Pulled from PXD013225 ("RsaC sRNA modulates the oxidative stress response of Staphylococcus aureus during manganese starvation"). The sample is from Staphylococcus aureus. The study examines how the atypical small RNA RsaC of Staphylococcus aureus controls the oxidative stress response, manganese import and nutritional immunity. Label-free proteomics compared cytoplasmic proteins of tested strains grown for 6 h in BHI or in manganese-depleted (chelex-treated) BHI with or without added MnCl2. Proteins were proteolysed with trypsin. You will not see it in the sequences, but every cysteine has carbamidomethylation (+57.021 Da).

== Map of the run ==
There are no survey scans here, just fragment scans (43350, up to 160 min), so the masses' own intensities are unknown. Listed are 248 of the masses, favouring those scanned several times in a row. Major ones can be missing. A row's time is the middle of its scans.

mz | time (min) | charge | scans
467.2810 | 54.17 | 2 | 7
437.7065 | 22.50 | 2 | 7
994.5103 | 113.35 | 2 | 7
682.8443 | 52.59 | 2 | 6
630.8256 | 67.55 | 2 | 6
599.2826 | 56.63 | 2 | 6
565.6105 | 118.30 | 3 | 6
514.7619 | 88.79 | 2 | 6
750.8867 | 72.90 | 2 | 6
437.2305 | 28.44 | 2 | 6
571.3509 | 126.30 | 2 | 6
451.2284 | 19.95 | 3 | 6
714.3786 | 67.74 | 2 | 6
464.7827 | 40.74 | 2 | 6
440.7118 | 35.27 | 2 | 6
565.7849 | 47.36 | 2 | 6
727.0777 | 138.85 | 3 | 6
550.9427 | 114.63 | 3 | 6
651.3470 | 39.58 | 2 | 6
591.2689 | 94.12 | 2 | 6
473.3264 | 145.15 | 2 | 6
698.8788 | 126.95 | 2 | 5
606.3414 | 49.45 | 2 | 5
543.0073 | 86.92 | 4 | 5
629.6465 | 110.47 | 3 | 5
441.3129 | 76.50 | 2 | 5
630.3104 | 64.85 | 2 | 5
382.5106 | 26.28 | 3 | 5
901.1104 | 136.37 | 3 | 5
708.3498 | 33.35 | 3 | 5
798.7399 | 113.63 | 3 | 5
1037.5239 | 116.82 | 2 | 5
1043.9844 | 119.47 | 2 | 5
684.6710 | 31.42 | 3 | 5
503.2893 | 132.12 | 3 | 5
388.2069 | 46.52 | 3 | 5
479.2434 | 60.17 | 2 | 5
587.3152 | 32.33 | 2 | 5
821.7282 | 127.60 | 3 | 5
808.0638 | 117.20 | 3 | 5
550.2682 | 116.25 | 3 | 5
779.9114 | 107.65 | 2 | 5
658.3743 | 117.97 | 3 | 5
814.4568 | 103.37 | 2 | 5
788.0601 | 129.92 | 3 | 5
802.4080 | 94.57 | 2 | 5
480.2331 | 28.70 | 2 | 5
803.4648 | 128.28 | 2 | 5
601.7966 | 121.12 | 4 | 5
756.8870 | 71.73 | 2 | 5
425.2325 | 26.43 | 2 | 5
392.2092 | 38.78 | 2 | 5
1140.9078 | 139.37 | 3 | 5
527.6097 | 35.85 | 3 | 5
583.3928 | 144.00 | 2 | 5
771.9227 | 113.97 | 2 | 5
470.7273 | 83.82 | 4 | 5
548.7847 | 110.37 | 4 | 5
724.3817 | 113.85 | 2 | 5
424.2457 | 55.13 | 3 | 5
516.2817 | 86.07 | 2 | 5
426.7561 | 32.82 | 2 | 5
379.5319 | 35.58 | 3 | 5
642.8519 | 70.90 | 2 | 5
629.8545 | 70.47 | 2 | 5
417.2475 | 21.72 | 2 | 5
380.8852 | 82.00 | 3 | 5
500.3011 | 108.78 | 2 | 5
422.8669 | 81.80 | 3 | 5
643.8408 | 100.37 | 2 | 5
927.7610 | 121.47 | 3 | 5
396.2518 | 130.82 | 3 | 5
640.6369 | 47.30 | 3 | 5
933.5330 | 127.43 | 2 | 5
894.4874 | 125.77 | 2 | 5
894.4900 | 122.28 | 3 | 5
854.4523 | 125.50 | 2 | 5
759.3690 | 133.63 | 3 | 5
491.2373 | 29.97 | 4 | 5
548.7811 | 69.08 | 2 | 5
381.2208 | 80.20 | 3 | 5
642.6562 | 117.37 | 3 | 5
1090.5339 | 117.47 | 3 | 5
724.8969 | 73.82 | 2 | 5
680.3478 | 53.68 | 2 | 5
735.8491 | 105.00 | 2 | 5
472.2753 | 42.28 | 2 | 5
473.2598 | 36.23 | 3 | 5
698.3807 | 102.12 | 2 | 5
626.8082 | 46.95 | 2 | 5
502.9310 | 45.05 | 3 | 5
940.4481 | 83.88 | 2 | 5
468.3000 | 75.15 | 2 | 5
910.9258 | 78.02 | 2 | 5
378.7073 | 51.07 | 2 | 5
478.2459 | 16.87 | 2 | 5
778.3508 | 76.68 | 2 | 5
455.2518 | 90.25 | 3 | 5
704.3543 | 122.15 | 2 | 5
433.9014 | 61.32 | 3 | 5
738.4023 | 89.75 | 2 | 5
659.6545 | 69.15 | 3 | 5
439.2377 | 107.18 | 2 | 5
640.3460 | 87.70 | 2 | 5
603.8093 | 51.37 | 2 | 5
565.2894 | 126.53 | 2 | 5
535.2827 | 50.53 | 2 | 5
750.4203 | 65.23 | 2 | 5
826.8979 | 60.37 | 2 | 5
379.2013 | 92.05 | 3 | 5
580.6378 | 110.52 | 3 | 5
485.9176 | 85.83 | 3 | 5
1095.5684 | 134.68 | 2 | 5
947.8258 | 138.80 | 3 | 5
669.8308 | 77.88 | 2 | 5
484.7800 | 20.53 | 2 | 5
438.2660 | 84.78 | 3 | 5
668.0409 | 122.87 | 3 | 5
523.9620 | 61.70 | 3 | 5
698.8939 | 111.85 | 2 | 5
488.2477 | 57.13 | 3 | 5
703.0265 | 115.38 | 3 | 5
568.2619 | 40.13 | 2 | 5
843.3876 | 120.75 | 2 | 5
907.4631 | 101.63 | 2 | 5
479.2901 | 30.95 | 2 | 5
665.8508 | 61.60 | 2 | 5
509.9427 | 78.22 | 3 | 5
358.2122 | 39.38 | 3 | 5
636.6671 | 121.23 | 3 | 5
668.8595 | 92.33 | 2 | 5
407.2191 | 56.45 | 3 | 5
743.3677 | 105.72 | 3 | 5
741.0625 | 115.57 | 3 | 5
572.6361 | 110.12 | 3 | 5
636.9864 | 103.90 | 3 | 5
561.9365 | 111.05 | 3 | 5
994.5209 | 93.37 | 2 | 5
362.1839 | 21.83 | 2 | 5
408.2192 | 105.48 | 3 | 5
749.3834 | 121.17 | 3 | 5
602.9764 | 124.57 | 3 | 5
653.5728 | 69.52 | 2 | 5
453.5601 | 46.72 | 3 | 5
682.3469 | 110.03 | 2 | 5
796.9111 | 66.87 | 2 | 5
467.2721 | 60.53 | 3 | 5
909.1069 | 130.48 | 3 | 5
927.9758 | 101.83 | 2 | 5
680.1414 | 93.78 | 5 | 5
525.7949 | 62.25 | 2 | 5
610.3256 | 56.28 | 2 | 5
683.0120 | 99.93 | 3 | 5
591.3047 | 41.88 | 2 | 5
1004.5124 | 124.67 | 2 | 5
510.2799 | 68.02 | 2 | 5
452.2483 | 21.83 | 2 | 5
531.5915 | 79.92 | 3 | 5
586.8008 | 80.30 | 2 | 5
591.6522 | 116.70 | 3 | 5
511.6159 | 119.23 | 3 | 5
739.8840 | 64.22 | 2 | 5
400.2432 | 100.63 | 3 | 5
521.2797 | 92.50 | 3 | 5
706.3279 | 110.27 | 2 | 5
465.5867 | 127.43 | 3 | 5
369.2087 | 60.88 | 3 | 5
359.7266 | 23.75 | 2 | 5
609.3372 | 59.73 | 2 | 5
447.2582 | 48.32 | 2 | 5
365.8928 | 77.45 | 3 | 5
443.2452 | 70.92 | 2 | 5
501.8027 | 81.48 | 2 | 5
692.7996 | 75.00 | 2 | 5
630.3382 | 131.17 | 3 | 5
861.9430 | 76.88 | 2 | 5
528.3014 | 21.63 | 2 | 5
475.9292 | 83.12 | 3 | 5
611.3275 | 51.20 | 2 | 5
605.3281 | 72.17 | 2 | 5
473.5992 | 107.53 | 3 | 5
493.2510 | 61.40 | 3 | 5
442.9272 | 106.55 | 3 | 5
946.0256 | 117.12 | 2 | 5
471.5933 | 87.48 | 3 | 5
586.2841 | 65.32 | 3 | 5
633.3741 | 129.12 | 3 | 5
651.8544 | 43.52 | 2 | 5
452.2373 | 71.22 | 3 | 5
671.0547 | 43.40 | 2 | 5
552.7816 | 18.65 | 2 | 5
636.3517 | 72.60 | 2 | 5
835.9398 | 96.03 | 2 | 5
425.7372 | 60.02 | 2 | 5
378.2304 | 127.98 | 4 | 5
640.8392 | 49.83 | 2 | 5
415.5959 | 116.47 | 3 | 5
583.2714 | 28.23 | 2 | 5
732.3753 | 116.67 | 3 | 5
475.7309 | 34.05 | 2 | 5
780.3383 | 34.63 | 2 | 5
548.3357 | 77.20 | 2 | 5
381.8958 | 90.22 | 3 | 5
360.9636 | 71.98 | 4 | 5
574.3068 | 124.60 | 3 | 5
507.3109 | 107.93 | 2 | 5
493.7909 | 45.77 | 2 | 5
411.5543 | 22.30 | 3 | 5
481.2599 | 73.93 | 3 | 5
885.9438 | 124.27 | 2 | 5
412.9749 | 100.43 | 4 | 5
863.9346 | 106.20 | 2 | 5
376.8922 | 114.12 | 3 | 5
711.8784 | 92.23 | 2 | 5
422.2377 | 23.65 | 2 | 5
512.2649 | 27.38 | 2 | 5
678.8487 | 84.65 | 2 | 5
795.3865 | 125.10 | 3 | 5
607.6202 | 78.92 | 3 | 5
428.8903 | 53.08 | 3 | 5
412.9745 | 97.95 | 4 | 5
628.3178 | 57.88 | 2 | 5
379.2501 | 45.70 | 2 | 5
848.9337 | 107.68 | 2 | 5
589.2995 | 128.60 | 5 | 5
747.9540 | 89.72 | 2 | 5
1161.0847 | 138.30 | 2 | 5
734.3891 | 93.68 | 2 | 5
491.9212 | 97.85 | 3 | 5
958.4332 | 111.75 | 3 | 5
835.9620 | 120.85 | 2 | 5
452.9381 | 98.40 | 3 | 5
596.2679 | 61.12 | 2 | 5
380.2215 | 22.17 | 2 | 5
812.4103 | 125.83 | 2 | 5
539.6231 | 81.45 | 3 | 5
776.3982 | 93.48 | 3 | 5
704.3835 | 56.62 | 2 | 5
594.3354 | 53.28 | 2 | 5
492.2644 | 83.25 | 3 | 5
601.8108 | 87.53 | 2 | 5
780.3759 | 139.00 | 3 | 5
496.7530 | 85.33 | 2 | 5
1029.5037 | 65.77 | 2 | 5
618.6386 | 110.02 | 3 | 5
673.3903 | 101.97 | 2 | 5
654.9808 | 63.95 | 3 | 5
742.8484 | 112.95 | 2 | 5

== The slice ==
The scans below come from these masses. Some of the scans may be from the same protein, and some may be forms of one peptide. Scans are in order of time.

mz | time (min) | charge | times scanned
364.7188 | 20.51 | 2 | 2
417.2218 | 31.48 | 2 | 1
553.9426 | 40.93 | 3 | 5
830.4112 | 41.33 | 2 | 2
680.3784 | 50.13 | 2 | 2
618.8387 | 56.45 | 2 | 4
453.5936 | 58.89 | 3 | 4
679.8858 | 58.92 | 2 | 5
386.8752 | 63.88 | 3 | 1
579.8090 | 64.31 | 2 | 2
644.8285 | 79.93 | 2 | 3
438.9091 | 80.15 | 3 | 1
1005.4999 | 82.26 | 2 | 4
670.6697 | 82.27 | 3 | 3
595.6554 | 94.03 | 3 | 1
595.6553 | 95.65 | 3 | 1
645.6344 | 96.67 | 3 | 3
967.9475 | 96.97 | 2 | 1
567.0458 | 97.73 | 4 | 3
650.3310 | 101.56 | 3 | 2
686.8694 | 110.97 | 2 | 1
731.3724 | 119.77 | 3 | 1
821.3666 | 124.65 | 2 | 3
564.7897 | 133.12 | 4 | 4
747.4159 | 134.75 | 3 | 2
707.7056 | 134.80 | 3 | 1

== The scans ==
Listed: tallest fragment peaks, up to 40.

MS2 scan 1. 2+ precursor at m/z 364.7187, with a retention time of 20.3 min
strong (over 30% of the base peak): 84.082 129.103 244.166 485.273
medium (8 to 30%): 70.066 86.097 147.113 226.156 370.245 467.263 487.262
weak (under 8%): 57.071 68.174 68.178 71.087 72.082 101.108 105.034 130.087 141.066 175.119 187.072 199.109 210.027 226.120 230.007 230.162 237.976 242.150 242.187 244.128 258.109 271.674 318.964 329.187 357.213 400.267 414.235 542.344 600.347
Peak identities:
147.113,y1 +K
244.166,y2 +P
242.150,b3 +AGL
370.245,b4 +K
485.273,b5 +D
129.103,y1-H2O
130.087,y1-NH3
226.156,y2-H2O
467.263,b5-H2O
242.187,int. LK
244.128,int. KD
357.213,int. LKD
414.235,int. GLKD
70.066,imm. P
84.082,imm. K-NH3
86.097,imm. L/I
101.108,imm. K
Peptide call: AGLKDPK
Estimated probability: 98%
Other possibilities: -

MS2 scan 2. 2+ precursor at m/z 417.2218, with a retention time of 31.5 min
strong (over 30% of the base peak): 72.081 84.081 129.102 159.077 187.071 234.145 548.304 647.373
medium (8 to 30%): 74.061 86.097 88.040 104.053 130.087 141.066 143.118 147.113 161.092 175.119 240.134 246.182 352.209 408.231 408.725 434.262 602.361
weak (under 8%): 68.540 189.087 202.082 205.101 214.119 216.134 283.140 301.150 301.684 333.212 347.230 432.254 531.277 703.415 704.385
Peak identities:
147.113,y1 +K
234.145,y2 +S
347.230,y3 +I
434.262,y4 +S
548.304,y5 +N
647.373,y6 +V
187.071,b2 +DA
129.102,y1-H2O
130.087,y1-NH3
216.134,y2-H2O
531.277,y5-NH3
88.040,a1
159.077,a2
202.082,int. NS
214.119,int. VN
283.140,int. VNS-H2O
301.150,int. VNS
72.081,imm. V
84.081,imm. K-NH3
86.097,imm. L/I
Peptide call: DAVNSISK
Estimated probability: 99%
Other possibilities: -

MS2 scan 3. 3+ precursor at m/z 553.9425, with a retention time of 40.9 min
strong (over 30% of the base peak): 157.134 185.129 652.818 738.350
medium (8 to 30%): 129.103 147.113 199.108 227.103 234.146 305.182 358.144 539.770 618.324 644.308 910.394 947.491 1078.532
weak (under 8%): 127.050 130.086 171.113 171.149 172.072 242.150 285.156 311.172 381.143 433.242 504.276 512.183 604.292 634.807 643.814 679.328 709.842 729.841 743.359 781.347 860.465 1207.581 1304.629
Peak identities:
147.113,y1 +K
234.146,y2 +S
305.182,y3 +A
433.242,y4 +Q
504.276,y5 +A
618.324,y6 +N
860.465,y8 +NK
947.491,y9 +S
1078.532,y10 +M
539.770,y10^2
1207.581,y11 +E
604.292,y11^2
1304.629,y12 +P
652.818,y12^2
709.842,y13^2 +N
738.350,y14^2 +G
185.129,b2 +AL
242.150,b3 +G
129.103,y1-H2O
130.086,y1-NH3
643.814,y12-H2O^2
644.308,y12-NH3^2
729.841,y14-NH3^2
157.134,a2
171.113,int. LG
172.072,int. GN
199.108,int. PE-CO
227.103,int. PE
285.156,int. LGN
358.144,int. PEM
Peptide call: ALGNPEMSNKNAQASK
Estimated probability: 99%
Other possibilities: -

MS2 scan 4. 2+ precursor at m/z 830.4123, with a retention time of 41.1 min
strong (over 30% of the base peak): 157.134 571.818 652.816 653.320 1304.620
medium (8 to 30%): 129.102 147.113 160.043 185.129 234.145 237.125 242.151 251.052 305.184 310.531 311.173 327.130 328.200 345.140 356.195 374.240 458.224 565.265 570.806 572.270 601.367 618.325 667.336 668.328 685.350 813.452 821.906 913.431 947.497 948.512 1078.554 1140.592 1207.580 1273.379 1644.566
Same neutral mass as scan 3, at another charge and at about the same time. Recurring here: scan 3's y1, y2, y3, y6, y9, y11, y12 and y12^2.
Peak identities:
147.113,y1 +K
234.145,y2 +S
305.184,y3 +A
618.325,y6 +NAQ
947.497,y9 +SNK
1207.580,y11 +EM
1304.620,y12 +P
652.816,y12^2
185.129,b2 +AL
242.151,b3 +G
356.195,b4 +N
129.102,y1-H2O
565.265,b6-NH3
157.134,a2
328.200,a4
821.906,precursor-NH3^2
653.320,y12^2+i
Peptide call: ALGNPEMSNKNAQASK
Estimated probability: 99%
Other possibilities: -

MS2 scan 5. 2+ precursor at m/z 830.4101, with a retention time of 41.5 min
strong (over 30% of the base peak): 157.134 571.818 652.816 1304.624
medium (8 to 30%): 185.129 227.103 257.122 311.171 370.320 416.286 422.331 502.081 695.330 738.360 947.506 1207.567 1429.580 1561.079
The same neutral mass as scan 3, at another charge. The peaks in common include scan 3's b2, y9, y11, y12, y12^2 and y14^2.
Peak identities:
947.506,y9
1207.567,y11 +EM
1304.624,y12 +P
652.816,y12^2
738.360,y14^2 +GN
185.129,b2 +AL
695.330,b7-H2O
157.134,a2
227.103,int. PE
Peptide call: ALGNPEMSNKNAQASK
Estimated probability: 90%
Other possibilities: -

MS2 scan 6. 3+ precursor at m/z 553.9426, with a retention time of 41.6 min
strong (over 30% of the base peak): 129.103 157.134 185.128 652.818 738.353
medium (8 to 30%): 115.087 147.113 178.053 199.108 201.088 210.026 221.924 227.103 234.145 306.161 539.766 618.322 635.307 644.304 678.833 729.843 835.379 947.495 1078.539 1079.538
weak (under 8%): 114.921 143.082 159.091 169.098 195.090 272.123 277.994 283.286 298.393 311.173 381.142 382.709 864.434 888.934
The same precursor as scan 3. Recurring here: scan 3's y1, y2, y6, y9, y10, y10^2, y12^2 and y14^2.
Peak identities:
147.113,y1 +K
234.145,y2 +S
618.322,y6
947.495,y9 +SNK
1078.539,y10 +M
539.766,y10^2
652.818,y12^2 +PE
738.353,y14^2 +GN
185.128,b2 +AL
129.103,y1-H2O
644.304,y12-NH3^2
729.843,y14-NH3^2
157.134,a2
199.108,int. PE-CO
227.103,int. PE
1079.538,y10+i
Peptide call: ALGNPEMSNKNAQASK
Estimated probability: 90%
Other possibilities: -

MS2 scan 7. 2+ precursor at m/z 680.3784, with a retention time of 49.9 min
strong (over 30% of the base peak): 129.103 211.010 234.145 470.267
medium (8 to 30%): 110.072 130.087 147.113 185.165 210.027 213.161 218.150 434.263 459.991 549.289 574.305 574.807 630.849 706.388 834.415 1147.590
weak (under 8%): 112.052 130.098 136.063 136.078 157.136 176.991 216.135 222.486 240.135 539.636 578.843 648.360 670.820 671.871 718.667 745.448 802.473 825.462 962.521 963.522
Relative to scan 2, the neutral mass is about 526.31 Da heavier. Recurring here: scan 2's y1, y2 and y4.
Peak identities:
147.113,y1 +K
234.145,y2 +S
434.263,y4 +SI
549.289,y5 +N(+0.98)
648.360,y6 +V
834.415,y8 +DA
962.521,y9 +K
1147.590,y11 +GQ
574.305,y11^2
630.849,y12^2 +I
213.161,b2 +VI
129.103,y1-H2O
130.087,y1-NH3
216.135,y2-H2O
185.165,a2
671.871,precursor-NH3^2
574.807,y11^2+i
963.522,y9+i
Peptide call: VIGQKDAVN(+0.98)SISK
Estimated probability: 99%
Other possibilities: -

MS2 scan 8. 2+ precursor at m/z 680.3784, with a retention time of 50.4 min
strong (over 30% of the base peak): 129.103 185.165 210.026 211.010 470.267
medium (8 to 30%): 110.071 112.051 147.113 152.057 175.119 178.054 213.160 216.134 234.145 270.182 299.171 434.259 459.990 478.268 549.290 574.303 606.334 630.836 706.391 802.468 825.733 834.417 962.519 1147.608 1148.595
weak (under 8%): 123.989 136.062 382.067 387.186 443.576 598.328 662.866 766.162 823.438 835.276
The same precursor as scan 7 and at about the same time. Recurring here: that scan's y1, y2, y4, y5, y8, y9, y11 and y11^2.
Peak identities:
147.113,y1 +K
234.145,y2 +S
434.259,y4 +SI
549.290,y5 +N(+0.98)
834.417,y8 +DAV
962.519,y9 +K
1147.608,y11 +GQ
574.303,y11^2
213.160,b2 +VI
270.182,b3 +G
129.103,y1-H2O
216.134,y2-H2O
185.165,a2
299.171,int. IGQ
Peptide call: VIGQKDAVN(+0.98)SISK
Estimated probability: 99%
Other possibilities: -

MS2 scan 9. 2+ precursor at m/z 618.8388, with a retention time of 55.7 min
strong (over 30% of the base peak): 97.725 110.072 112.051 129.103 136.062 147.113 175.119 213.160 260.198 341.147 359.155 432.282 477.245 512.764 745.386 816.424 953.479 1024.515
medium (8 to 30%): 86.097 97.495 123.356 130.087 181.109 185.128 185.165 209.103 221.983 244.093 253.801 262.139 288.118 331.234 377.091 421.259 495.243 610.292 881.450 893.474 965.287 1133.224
Peak identities:
175.119,y1 +R
745.386,y6
816.424,y7 +A
953.479,y8 +H
477.245,y8^2
1024.515,y9 +A
512.764,y9^2
213.160,b2 +VL
421.259,b4 +AH
185.165,a2
181.109,int. AH-CO
185.128,int. LA
209.103,int. AH
86.097,imm. L/I
110.072,imm. H
Peptide call: VLAHAQEEAIR
Estimated probability: 99%
Other possibilities: -

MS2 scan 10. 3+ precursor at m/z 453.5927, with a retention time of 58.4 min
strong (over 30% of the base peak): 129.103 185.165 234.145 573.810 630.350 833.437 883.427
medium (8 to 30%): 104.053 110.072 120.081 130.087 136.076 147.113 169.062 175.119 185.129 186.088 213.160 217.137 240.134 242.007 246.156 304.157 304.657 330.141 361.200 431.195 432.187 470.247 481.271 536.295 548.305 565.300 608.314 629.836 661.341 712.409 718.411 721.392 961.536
Compared with scan 7, this peptide measures about 0.99 Da lighter. The peaks in common include that scan's b2, y1 and y2. Shifted by that mass, divided by the ion's charge: scan 7's y5 to 548.305, y8 to 833.437, y9 to 961.536, y11^2 to 573.810, y12^2 to 630.350.
Peak identities:
147.113,y1 +K
234.145,y2 +S
548.305,y5 +NSI
718.411,y7 +AV
833.437,y8 +D
961.536,y9 +K
481.271,y9^2
573.810,y11^2 +GQ
630.350,y12^2 +I
213.160,b2 +VI
129.103,y1-H2O
130.087,y1-NH3
536.295,y10-H2O^2
565.300,y11-NH3^2
185.165,a2
186.088,int. GQ
Peptide call: VIGQKDAVNSISK
Estimated probability: 99%
Other possibilities: -

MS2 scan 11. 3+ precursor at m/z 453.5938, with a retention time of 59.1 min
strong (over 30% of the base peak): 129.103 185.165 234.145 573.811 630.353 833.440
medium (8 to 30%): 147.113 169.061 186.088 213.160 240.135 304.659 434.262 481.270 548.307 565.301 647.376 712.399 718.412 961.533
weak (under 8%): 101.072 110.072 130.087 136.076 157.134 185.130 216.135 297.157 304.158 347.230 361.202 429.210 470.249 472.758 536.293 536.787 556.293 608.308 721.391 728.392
The same precursor as scan 10. Shared peaks include scan 10's y2, y5, y7, y8, y9, y9^2, y11^2 and y12^2.
Peak identities:
147.113,y1 +K
234.145,y2 +S
347.230,y3 +I
434.262,y4 +S
548.307,y5 +N
647.376,y6 +V
718.412,y7 +A
833.440,y8 +D
961.533,y9 +K
481.270,y9^2
573.811,y11^2 +GQ
630.353,y12^2 +I
213.160,b2 +VI
712.399,b7
129.103,y1-H2O
130.087,y1-NH3
216.135,y2-H2O
472.758,y9-NH3^2
536.293,y10-H2O^2
536.787,y10-NH3^2
565.301,y11-NH3^2
185.165,a2
186.088,int. GQ
429.210,int. GQKD
101.072,imm. Q
Peptide call: VIGQKDAVNSISK
Estimated probability: 99%
Other possibilities: -

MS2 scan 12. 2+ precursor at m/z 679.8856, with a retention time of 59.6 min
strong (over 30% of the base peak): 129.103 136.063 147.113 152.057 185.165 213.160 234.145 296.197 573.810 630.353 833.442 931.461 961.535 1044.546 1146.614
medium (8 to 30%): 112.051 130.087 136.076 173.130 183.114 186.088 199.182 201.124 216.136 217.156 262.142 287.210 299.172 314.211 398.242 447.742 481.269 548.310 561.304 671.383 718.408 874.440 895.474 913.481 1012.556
Same neutral mass as scan 10, in a different charge state. Recurring here: that scan's y2, y5, y7, y8, y9, y9^2, y11^2 and y12^2.
Peak identities:
147.113,y1 +K
234.145,y2 +S
548.310,y5 +NSI
718.408,y7 +AV
833.442,y8 +D
961.535,y9 +K
481.269,y9^2
1146.614,y11 +GQ
573.810,y11^2
630.353,y12^2 +I
213.160,b2 +VI
398.242,b4 +GQ
1012.556,b10
129.103,y1-H2O
130.087,y1-NH3
216.136,y2-H2O
185.165,a2
671.383,precursor-NH3^2
173.130,int. SI-CO
183.114,int. SI-H2O
186.088,int. GQ
201.124,int. SI
299.172,int. IGQ
Peptide call: VIGQKDAVNSISK
Estimated probability: 99%
Other possibilities: -

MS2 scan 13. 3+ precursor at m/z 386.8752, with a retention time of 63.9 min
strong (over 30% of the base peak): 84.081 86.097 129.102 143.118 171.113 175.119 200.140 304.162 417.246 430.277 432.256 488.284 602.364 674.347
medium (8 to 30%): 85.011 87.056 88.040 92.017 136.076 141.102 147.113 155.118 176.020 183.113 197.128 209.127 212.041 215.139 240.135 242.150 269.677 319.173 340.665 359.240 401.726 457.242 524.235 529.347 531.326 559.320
Peak identities:
175.119,y1 +R
304.162,y2 +E
417.246,y3 +L
209.127,y3^2
488.284,y4 +A
559.320,y5 +A
674.347,y6 +D
401.726,y7^2 +K
457.242,y8-H2O^2
87.056,a1
200.140,a2
84.081,imm. K-NH3
86.097,imm. L/I
88.040,imm. D
Peptide call: NIEKDAALER
Estimated probability: 99%
Other possibilities: -

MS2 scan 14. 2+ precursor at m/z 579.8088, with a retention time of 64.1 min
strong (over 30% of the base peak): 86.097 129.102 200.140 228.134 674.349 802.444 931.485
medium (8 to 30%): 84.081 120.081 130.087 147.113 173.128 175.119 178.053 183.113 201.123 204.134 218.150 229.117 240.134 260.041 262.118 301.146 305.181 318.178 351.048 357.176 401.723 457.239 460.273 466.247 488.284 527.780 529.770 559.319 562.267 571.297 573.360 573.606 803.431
The same neutral mass as scan 13, in a different charge state and at about the same time. Recurring here: scan 13's y1, y4, y5, y6 and y7^2.
Peak identities:
175.119,y1 +R
488.284,y4 +ALE
559.319,y5 +A
674.349,y6 +D
802.444,y7 +K
401.723,y7^2
931.485,y8 +E
466.247,y8^2
228.134,b2 +NI
357.176,b3 +E
457.239,y8-H2O^2
200.140,a2
571.297,precursor-NH3^2
84.081,imm. K-NH3
86.097,imm. L/I
Peptide call: NIEKDAALER
Estimated probability: 99%
Other possibilities: -

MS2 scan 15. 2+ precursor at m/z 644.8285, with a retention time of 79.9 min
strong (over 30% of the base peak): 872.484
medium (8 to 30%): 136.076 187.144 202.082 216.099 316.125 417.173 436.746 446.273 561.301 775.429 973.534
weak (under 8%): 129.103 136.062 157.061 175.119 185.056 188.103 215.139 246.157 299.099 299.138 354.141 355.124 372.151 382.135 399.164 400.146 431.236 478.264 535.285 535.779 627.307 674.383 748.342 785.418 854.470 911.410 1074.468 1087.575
Peak identities:
175.119,y1 +R
246.157,y2 +A
446.273,y4 +SL
561.301,y5 +D
674.383,y6 +L
775.429,y7 +T
872.484,y8 +P
436.746,y8^2
973.534,y9 +T
1087.575,y10 +N
202.082,b2 +SN
316.125,b3 +N
417.173,b4 +T
854.470,y8-H2O
478.264,y9-H2O^2
535.285,y10-H2O^2
535.779,y10-NH3^2
185.056,b2-NH3
299.099,b3-NH3
399.164,b4-H2O
400.146,b4-NH3
187.144,int. TL-CO
188.103,int. NT-CO
215.139,int. TL
216.099,int. NT
Peptide call: SNNTPTLDSLAR
Estimated probability: 99%
Other possibilities: -

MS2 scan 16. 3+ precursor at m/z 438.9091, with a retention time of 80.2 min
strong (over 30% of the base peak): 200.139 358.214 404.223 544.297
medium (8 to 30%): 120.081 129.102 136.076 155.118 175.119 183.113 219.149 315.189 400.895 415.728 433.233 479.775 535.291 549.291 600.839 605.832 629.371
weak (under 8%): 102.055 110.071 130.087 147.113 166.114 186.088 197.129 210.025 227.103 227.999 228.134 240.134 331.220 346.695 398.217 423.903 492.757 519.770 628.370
Against scan 14, this peptide measures about 156.10 Da heavier. Shared peaks include that scan's b2 and y1. Moved by the same mass, divided by the ion's charge: scan 14's y7^2 to 479.775 (y8^2 here), y8^2 to 544.297 (y9^2 here).
Peak identities:
175.119,y1 +R
331.220,y2 +R
166.114,y2^2
358.214,y6^2
415.728,y7^2 +D
479.775,y8^2 +K
544.297,y9^2 +E
600.839,y10^2 +I
400.895,y10^3
228.134,b2 +NI
492.757,b9^2
535.291,y9-H2O^2
200.139,a2
433.233,precursor-NH3^3
102.055,imm. E
Peptide call: NIEKDAALERR
Estimated probability: 99%
Other possibilities: -

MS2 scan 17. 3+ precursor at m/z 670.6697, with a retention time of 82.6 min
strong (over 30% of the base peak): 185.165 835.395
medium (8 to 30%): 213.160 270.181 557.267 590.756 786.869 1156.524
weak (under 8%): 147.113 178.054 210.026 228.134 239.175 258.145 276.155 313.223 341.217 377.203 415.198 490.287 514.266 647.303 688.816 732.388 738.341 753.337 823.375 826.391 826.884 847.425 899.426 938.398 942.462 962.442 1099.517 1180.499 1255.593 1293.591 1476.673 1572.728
Peak identities:
147.113,y1 +K
276.155,y2 +E
377.203,y3 +T
490.287,y4 +L
732.388,y7 +GGQ
962.442,y9 +DD
1156.524,y11 +GH
1255.593,y12 +V
738.341,y14^2 +GY
1572.728,y15 +P
786.869,y15^2
835.395,y16^2 +P
899.426,y18^2 +GA
213.160,b2 +LV
270.181,b3 +G
341.217,b4 +A
258.145,y2-H2O
826.391,y16-H2O^2
826.884,y16-NH3^2
185.165,a2
313.223,a4
228.134,int. VGA
415.198,int. PPGY
514.266,int. PPGYV
Peptide call: LVGAPPGYVGHDDGGQLTEK
Estimated probability: 99%
Other possibilities: -

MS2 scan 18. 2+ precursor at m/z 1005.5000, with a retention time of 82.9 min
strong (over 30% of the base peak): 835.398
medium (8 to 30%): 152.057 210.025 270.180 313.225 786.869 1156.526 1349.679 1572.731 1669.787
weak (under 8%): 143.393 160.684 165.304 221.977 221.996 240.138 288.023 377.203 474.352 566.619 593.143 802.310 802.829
The same neutral mass as scan 17, at another charge and at about the same time. Recurring here: that scan's b3, y3, y11, y15, y15^2 and y16^2.
Peak identities:
377.203,y3 +TEK
1156.526,y11
1572.731,y15
786.869,y15^2
1669.787,y16 +P
835.398,y16^2
270.180,b3 +LVG
Peptide call: LVGAPPGYVGHDDGGQLTEK
Estimated probability: 90%
Other possibilities: -

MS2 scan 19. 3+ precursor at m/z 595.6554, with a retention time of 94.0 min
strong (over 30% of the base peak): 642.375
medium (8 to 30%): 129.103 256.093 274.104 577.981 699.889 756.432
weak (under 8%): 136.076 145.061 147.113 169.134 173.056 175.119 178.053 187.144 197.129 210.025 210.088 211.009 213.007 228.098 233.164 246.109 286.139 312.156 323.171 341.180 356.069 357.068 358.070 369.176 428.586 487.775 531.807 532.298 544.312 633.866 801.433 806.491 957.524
Peak identities:
175.119,y1 +R
487.775,y8^2
544.312,y9^2 +I
642.375,y11^2 +PV
699.889,y12^2 +D
756.432,y13^2 +L
173.056,b2 +DG
274.104,b3 +T
633.866,y11-NH3^2
256.093,b3-H2O
369.176,b4-H2O
145.061,a2
246.109,a3
169.134,int. PV-CO
197.129,int. PV
312.156,int. DPV
Peptide call: DGTLDPVIGRDKEITR
Estimated probability: 90%
Other possibilities: -

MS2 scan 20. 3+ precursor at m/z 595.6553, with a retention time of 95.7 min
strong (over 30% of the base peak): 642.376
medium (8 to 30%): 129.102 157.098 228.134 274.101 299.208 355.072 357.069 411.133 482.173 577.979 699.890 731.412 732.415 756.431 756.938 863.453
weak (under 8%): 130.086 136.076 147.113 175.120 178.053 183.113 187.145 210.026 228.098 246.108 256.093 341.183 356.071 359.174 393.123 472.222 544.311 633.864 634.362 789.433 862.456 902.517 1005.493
The same precursor as scan 19, but 2 min later. Recurring here: scan 19's b3, y1, y9^2, y11^2, y12^2 and y13^2.
Peak identities:
175.120,y1 +R
544.311,y9^2
642.376,y11^2 +PV
699.890,y12^2 +D
756.431,y13^2 +L
274.101,b3 +DGT
633.864,y11-NH3^2
256.093,b3-H2O
246.108,a3
756.938,y13^2+i
Peptide call: DGTLDPVIGRDKEITR
Estimated probability: 90%
Other possibilities: -
Probable co-eluting peptide: VGAVMPSGMVIK (2+), giving y1 147.113, b2 157.098, b3 228.134, y6 634.362, y7 731.412, y8 862.456

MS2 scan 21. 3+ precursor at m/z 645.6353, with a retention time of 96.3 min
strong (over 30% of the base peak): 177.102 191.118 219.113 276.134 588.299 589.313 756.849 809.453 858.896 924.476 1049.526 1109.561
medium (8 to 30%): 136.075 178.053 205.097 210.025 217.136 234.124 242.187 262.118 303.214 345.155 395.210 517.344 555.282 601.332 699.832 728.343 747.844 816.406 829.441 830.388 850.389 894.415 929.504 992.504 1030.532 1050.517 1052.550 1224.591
Peak identities:
303.214,y2 +RK
517.344,y4 +TI
809.453,y6 +YE
924.476,y7 +D
1052.550,y8 +Q
1109.561,y9 +G
555.282,y9^2
1224.591,y10 +D
699.832,y12^2 +SS
728.343,y13^2 +G
756.849,y14^2 +G
830.388,y15^2 +F
858.896,y16^2 +G
894.415,y17^2 +A
219.113,b2 +FA
276.134,b3 +G
747.844,y14-H2O^2
850.389,y16-NH3^2
191.118,a2
177.102,int. GF-CO
205.097,int. GF
262.118,int. GFG
136.075,imm. Y
Peptide call: FAGFGGSSDGQDYETIRK
Estimated probability: 99%
Other possibilities: -

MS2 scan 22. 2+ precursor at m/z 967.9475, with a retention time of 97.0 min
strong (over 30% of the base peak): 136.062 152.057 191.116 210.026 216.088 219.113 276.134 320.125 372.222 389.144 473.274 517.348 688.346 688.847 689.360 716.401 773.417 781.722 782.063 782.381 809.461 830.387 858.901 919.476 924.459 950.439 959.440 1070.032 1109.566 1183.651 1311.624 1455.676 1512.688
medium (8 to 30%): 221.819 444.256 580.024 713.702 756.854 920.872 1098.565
The same neutral mass as scan 21, at another charge. Shared peaks include that scan's b2, b3, y4, y6, y9, y14^2, y15^2 and y16^2.
Peak identities:
517.348,y4
809.461,y6 +YE
1109.566,y9 +GQD
1311.624,y11 +SD
1455.676,y13 +GS
1512.688,y14 +G
756.854,y14^2
830.387,y15^2 +F
858.901,y16^2 +G
219.113,b2 +FA
276.134,b3 +G
191.116,a2
959.440,precursor-NH3^2
Peptide call: FAGFGGSSDGQDYETIRK
Estimated probability: 90%
Other possibilities: -

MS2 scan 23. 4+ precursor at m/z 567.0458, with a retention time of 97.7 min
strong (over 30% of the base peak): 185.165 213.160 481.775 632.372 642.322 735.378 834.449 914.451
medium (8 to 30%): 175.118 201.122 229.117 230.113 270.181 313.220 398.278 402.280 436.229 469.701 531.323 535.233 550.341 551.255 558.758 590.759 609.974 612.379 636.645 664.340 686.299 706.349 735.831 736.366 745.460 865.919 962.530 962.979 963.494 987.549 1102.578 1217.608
Compared with scan 17, the neutral mass is about 255.17 Da heavier. Shared peaks include scan 17's b2 and b3. Moved by the same mass: that scan's y1 to 402.280 (y3 here), y2 to 531.323 (y4 here), y3 to 632.372 (y5 here), y4 to 745.460 (y6 here), y7 to 987.549 (y9 here).
Peak identities:
175.118,y1 +R
402.280,y3 +KV
531.323,y4 +E
632.372,y5 +T
745.460,y6 +L
987.549,y9 +GGQ
1102.578,y10 +D
1217.608,y11 +D
706.349,y13^2 +GH
865.919,y16^2 +GYV
914.451,y17^2 +P
609.974,y17^3
962.979,y18^2 +P
642.322,y18^3
213.160,b2 +LV
270.181,b3 +G
185.165,a2
Peptide call: LVGAPPGYVGHDDGGQLTEKVR
Estimated probability: 99%
Other possibilities: -

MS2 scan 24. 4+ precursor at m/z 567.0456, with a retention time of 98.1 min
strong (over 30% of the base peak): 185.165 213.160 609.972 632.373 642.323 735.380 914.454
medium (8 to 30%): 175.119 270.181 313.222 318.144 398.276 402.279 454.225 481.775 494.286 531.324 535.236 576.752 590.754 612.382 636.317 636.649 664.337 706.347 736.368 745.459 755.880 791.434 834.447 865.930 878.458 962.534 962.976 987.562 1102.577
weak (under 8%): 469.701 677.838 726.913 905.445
Same precursor as scan 23 and at about the same time. Recurring here: that scan's y9, y10, y13^2, y16^2, y17^2, y17^3, y18^2 and y18^3.
Peak identities:
175.119,y1 +R
402.279,y3 +KV
531.324,y4 +E
632.373,y5 +T
745.459,y6 +L
987.562,y9 +GGQ
494.286,y9^2
1102.577,y10 +D
677.838,y12^2 +HD
706.347,y13^2 +G
755.880,y14^2 +V
865.930,y16^2 +GY
914.454,y17^2 +P
609.972,y17^3
962.976,y18^2 +P
642.323,y18^3
213.160,b2 +LV
270.181,b3 +G
905.445,y17-H2O^2
185.165,a2
318.144,int. PGY
Peptide call: LVGAPPGYVGHDDGGQLTEKVR
Estimated probability: 99%
Other possibilities: -

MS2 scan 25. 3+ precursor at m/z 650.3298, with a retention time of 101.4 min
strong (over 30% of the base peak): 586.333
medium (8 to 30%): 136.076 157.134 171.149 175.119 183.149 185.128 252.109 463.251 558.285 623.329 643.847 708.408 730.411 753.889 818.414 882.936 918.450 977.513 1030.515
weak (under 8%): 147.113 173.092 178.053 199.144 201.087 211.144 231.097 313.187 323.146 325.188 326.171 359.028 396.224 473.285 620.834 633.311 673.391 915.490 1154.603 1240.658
Peak identities:
175.119,y1 +R
473.285,y8^2
586.333,y10^2 +PE
643.847,y11^2 +D
753.889,y13^2 +GY
818.414,y14^2 +E
882.936,y15^2 +E
918.450,y16^2 +A
185.128,b2 +IA
157.134,a2
173.092,int. AE-CO
183.149,int. PL-CO
201.087,int. AE
211.144,int. PL
136.076,imm. Y
Peptide call: IAEEGYDPEYGARPLIR
Estimated probability: 99%
Other possibilities: -
Probable co-eluting peptide: VVNPLGQPIDGQGPINTTK (3+), giving y1 147.113, b2 199.144, b3 313.187, y4 463.251, y6 673.391, b7 708.408, y7 730.411, y9 915.490, y10 1030.515, y12 1240.658

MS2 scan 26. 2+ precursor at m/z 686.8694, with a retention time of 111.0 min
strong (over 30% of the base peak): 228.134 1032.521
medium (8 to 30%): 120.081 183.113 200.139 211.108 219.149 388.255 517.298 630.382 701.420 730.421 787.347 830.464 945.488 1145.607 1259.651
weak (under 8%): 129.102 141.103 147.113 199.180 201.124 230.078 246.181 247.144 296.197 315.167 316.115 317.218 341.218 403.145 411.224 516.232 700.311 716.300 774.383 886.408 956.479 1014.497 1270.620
Peak identities:
147.113,y1 +K
246.181,y2 +V
317.218,y3 +A
388.255,y4 +A
517.298,y5 +E
630.382,y6 +I
701.420,y7 +A
830.464,y8 +E
945.488,y9 +D
1032.521,y10 +S
1145.607,y11 +I
1259.651,y12 +N
228.134,b2 +IN
341.218,b3 +I
129.102,y1-H2O
211.108,b2-NH3
411.224,b4-NH3
200.139,a2
183.113,int. IS-H2O
201.124,int. IS
315.167,int. NIS
316.115,int. DEA
403.145,int. SDEA
Peptide call: INISDEAIEAAVK
Estimated probability: 99%
Other possibilities: -

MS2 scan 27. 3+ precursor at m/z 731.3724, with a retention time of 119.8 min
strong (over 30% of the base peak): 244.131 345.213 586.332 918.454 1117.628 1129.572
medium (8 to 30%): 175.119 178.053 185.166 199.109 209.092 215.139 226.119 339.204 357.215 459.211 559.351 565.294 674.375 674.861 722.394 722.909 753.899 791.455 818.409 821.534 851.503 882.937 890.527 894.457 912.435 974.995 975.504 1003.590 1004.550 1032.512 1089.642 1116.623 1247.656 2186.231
Relative to scan 25, this peptide measures about 243.13 Da heavier. Recurring here: that scan's y1, y10^2, y13^2, y14^2, y15^2 and y16^2.
Peak identities:
175.119,y1 +R
586.332,y10^2
753.899,y13^2 +GYD
818.409,y14^2 +E
882.937,y15^2 +E
918.454,y16^2 +A
974.995,y17^2 +I
244.131,b2 +DK
357.215,b3 +I
226.119,b2-H2O
339.204,b3-H2O
975.504,y17^2+i
Peptide call: DKIAEEGYDPEYGARPLIR
Estimated probability: 90%
Other possibilities: -

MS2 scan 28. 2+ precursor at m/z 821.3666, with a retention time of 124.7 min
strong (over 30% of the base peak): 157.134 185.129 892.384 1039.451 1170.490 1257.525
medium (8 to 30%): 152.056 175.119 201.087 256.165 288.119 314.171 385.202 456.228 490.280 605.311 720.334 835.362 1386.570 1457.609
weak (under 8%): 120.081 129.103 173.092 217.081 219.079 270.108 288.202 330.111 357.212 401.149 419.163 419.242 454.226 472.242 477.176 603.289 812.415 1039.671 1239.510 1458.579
Peak identities:
175.119,y1 +R
288.202,y2 +I
419.242,y3 +M
490.280,y4 +A
605.311,y5 +D
720.334,y6 +D
835.362,y7 +D
892.384,y8 +G
1039.451,y9 +F
1170.490,y10 +M
1257.525,y11 +S
1386.570,y12 +E
1457.609,y13 +A
185.129,b2 +AL
256.165,b3 +A
472.242,b5 +ES
1239.510,y11-H2O
454.226,b5-H2O
157.134,a2
173.092,int. AE-CO
201.087,int. AE
217.081,int. ES
219.079,int. SM
270.108,int. AES-H2O
288.119,int. AES
314.171,int. LAE
120.081,imm. F
Peptide call: ALAESMFGDDDAMIR
Estimated probability: 99%
Other possibilities: -

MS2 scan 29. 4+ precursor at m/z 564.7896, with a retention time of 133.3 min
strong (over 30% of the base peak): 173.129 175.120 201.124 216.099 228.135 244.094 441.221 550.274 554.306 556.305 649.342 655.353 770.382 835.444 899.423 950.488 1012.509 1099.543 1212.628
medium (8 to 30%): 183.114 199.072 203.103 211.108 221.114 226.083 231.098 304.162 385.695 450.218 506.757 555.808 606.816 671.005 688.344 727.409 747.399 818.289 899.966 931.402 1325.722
Peak identities:
175.120,y1 +R
304.162,y2 +E
441.221,y3 +H
221.114,y3^2
554.306,y4 +L
655.353,y5 +T
770.382,y6 +D
385.695,y6^2
899.423,y7 +E
450.218,y7^2
1012.509,y8 +L
506.757,y8^2
1099.543,y9 +S
550.274,y9^2
1212.628,y10 +L
606.816,y10^2
1325.722,y11 +L
727.409,y12^2 +K
835.444,y14^2 +SE
899.966,y15^2 +E
950.488,y16^2 +T
228.135,b2 +IN
211.108,b2-NH3
173.129,int. LS-CO
183.114,int. LS-H2O
201.124,int. LS
203.103,int. ET-CO
216.099,int. NE-CO
226.083,int. NE-H2O
231.098,int. ET
244.094,int. NE
Peptide call: INETESEKLLSLEDTLHER
Estimated probability: 99%
Other possibilities: -

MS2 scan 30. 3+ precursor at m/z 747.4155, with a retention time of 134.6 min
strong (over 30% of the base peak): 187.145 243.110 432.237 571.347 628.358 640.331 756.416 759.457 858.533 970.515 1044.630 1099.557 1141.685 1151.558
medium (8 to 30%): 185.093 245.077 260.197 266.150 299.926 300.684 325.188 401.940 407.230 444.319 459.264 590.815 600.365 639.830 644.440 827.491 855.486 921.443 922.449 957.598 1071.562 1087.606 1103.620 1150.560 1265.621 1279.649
Peak identities:
260.197,y2 +LK
187.145,y3^2 +I
444.319,y4 +A
644.440,y6 +TV
759.457,y7 +D
858.533,y8 +V
957.598,y9 +V
1044.630,y10 +S
1141.685,y11 +P
571.347,y11^2
432.237,b3 +RFQ
628.358,b5 +PV
756.416,b6 +Q
855.486,b7 +V
970.515,b8 +D
1099.557,b9 +E
1265.621,b11-H2O
600.365,a5
827.491,a7
1071.562,a9
185.093,int. PS
245.077,int. DE
325.188,int. QPV
Peptide call: RFQPVQVDEPSVVDTVAILK
Estimated probability: 99%
Other possibilities: -

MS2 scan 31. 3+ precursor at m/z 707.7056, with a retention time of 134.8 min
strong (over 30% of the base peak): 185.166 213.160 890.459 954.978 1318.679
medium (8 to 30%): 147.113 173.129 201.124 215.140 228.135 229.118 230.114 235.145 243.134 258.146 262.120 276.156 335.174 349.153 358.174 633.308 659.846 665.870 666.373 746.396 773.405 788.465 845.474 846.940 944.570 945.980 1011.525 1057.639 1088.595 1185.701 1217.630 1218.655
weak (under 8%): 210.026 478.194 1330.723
Peak identities:
147.113,y1 +K
276.156,y2 +E
633.308,y5 +EEV
746.396,y6 +I
845.474,y7 +V
1088.595,y9 +DK
1217.630,y10 +E
1318.679,y11 +T
659.846,y11^2
773.405,y13^2 +NI
846.940,y14^2 +F
890.459,y15^2 +S
954.978,y16^2 +E
1011.525,y17^2 +L
213.160,b2 +VL
258.146,y2-H2O
945.980,y16-H2O^2
185.166,a2
201.124,int. EV-CO
215.140,int. IT
228.135,int. NI
229.118,int. EV
243.134,int. LE
262.120,int. FN
349.153,int. SFN
478.194,int. ESFN
Peptide call: VLESFNITEDKVIEEVEK
Estimated probability: 99%
Other possibilities: -

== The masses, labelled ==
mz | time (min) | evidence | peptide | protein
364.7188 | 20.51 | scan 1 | AGLKDPK | clpC
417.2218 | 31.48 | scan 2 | DAVNSISK | clpC
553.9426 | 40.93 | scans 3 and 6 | ALGNPEMSNKNAQASK | clpC
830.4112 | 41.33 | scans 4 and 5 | ALGNPEMSNKNAQASK | clpC
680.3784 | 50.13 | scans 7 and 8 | VIGQKDAVN(+0.98)SISK | clpC
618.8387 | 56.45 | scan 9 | VLAHAQEEAIR | clpC
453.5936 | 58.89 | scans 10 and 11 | VIGQKDAVNSISK | clpC
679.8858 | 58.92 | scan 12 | VIGQKDAVNSISK | clpC
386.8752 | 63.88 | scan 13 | NIEKDAALER | clpC
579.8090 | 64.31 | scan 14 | NIEKDAALER | clpC
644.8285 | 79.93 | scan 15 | SNNTPTLDSLAR | clpC
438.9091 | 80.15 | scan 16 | NIEKDAALERR | clpC
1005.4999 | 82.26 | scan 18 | LVGAPPGYVGHDDGGQLTEK | clpC
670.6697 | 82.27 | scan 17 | LVGAPPGYVGHDDGGQLTEK | clpC
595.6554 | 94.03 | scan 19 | DGTLDPVIGRDKEITR | clpC
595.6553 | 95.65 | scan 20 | DGTLDPVIGRDKEITR | clpC
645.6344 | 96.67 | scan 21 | FAGFGGSSDGQDYETIRK | clpC
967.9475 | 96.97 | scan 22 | FAGFGGSSDGQDYETIRK | clpC
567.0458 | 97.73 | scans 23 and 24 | LVGAPPGYVGHDDGGQLTEKVR | clpC
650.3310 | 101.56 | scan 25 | IAEEGYDPEYGARPLIR | clpC
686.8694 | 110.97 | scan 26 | INISDEAIEAAVK | clpC
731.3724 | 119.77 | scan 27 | DKIAEEGYDPEYGARPLIR | clpC
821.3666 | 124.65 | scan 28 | ALAESMFGDDDAMIR | clpC
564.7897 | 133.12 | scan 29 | INETESEKLLSLEDTLHER | clpC
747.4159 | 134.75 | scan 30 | RFQPVQVDEPSVVDTVAILK | clpC
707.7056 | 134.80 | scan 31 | VLESFNITEDKVIEEVEK | clpC

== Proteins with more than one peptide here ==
- Scans 1, 2, 3, 4, 5, 6, 7, 8, 9, 10, 11, 12, 13, 14, 15, 16, 17, 18, 19, 20, 21, 22, 23, 24, 25, 26, 27, 28, 29, 30 and 31: 19 peptides of ATP-dependent Clp protease ATP-binding subunit ClpC (clpC, Q99W78). These scans cover residues 13-23, 49-66, 141-168, 176-191, 323-352, 364-376, 491-522, 529-535, 557-571, 586-607, 670-687 and 749-767 of its 818 residues.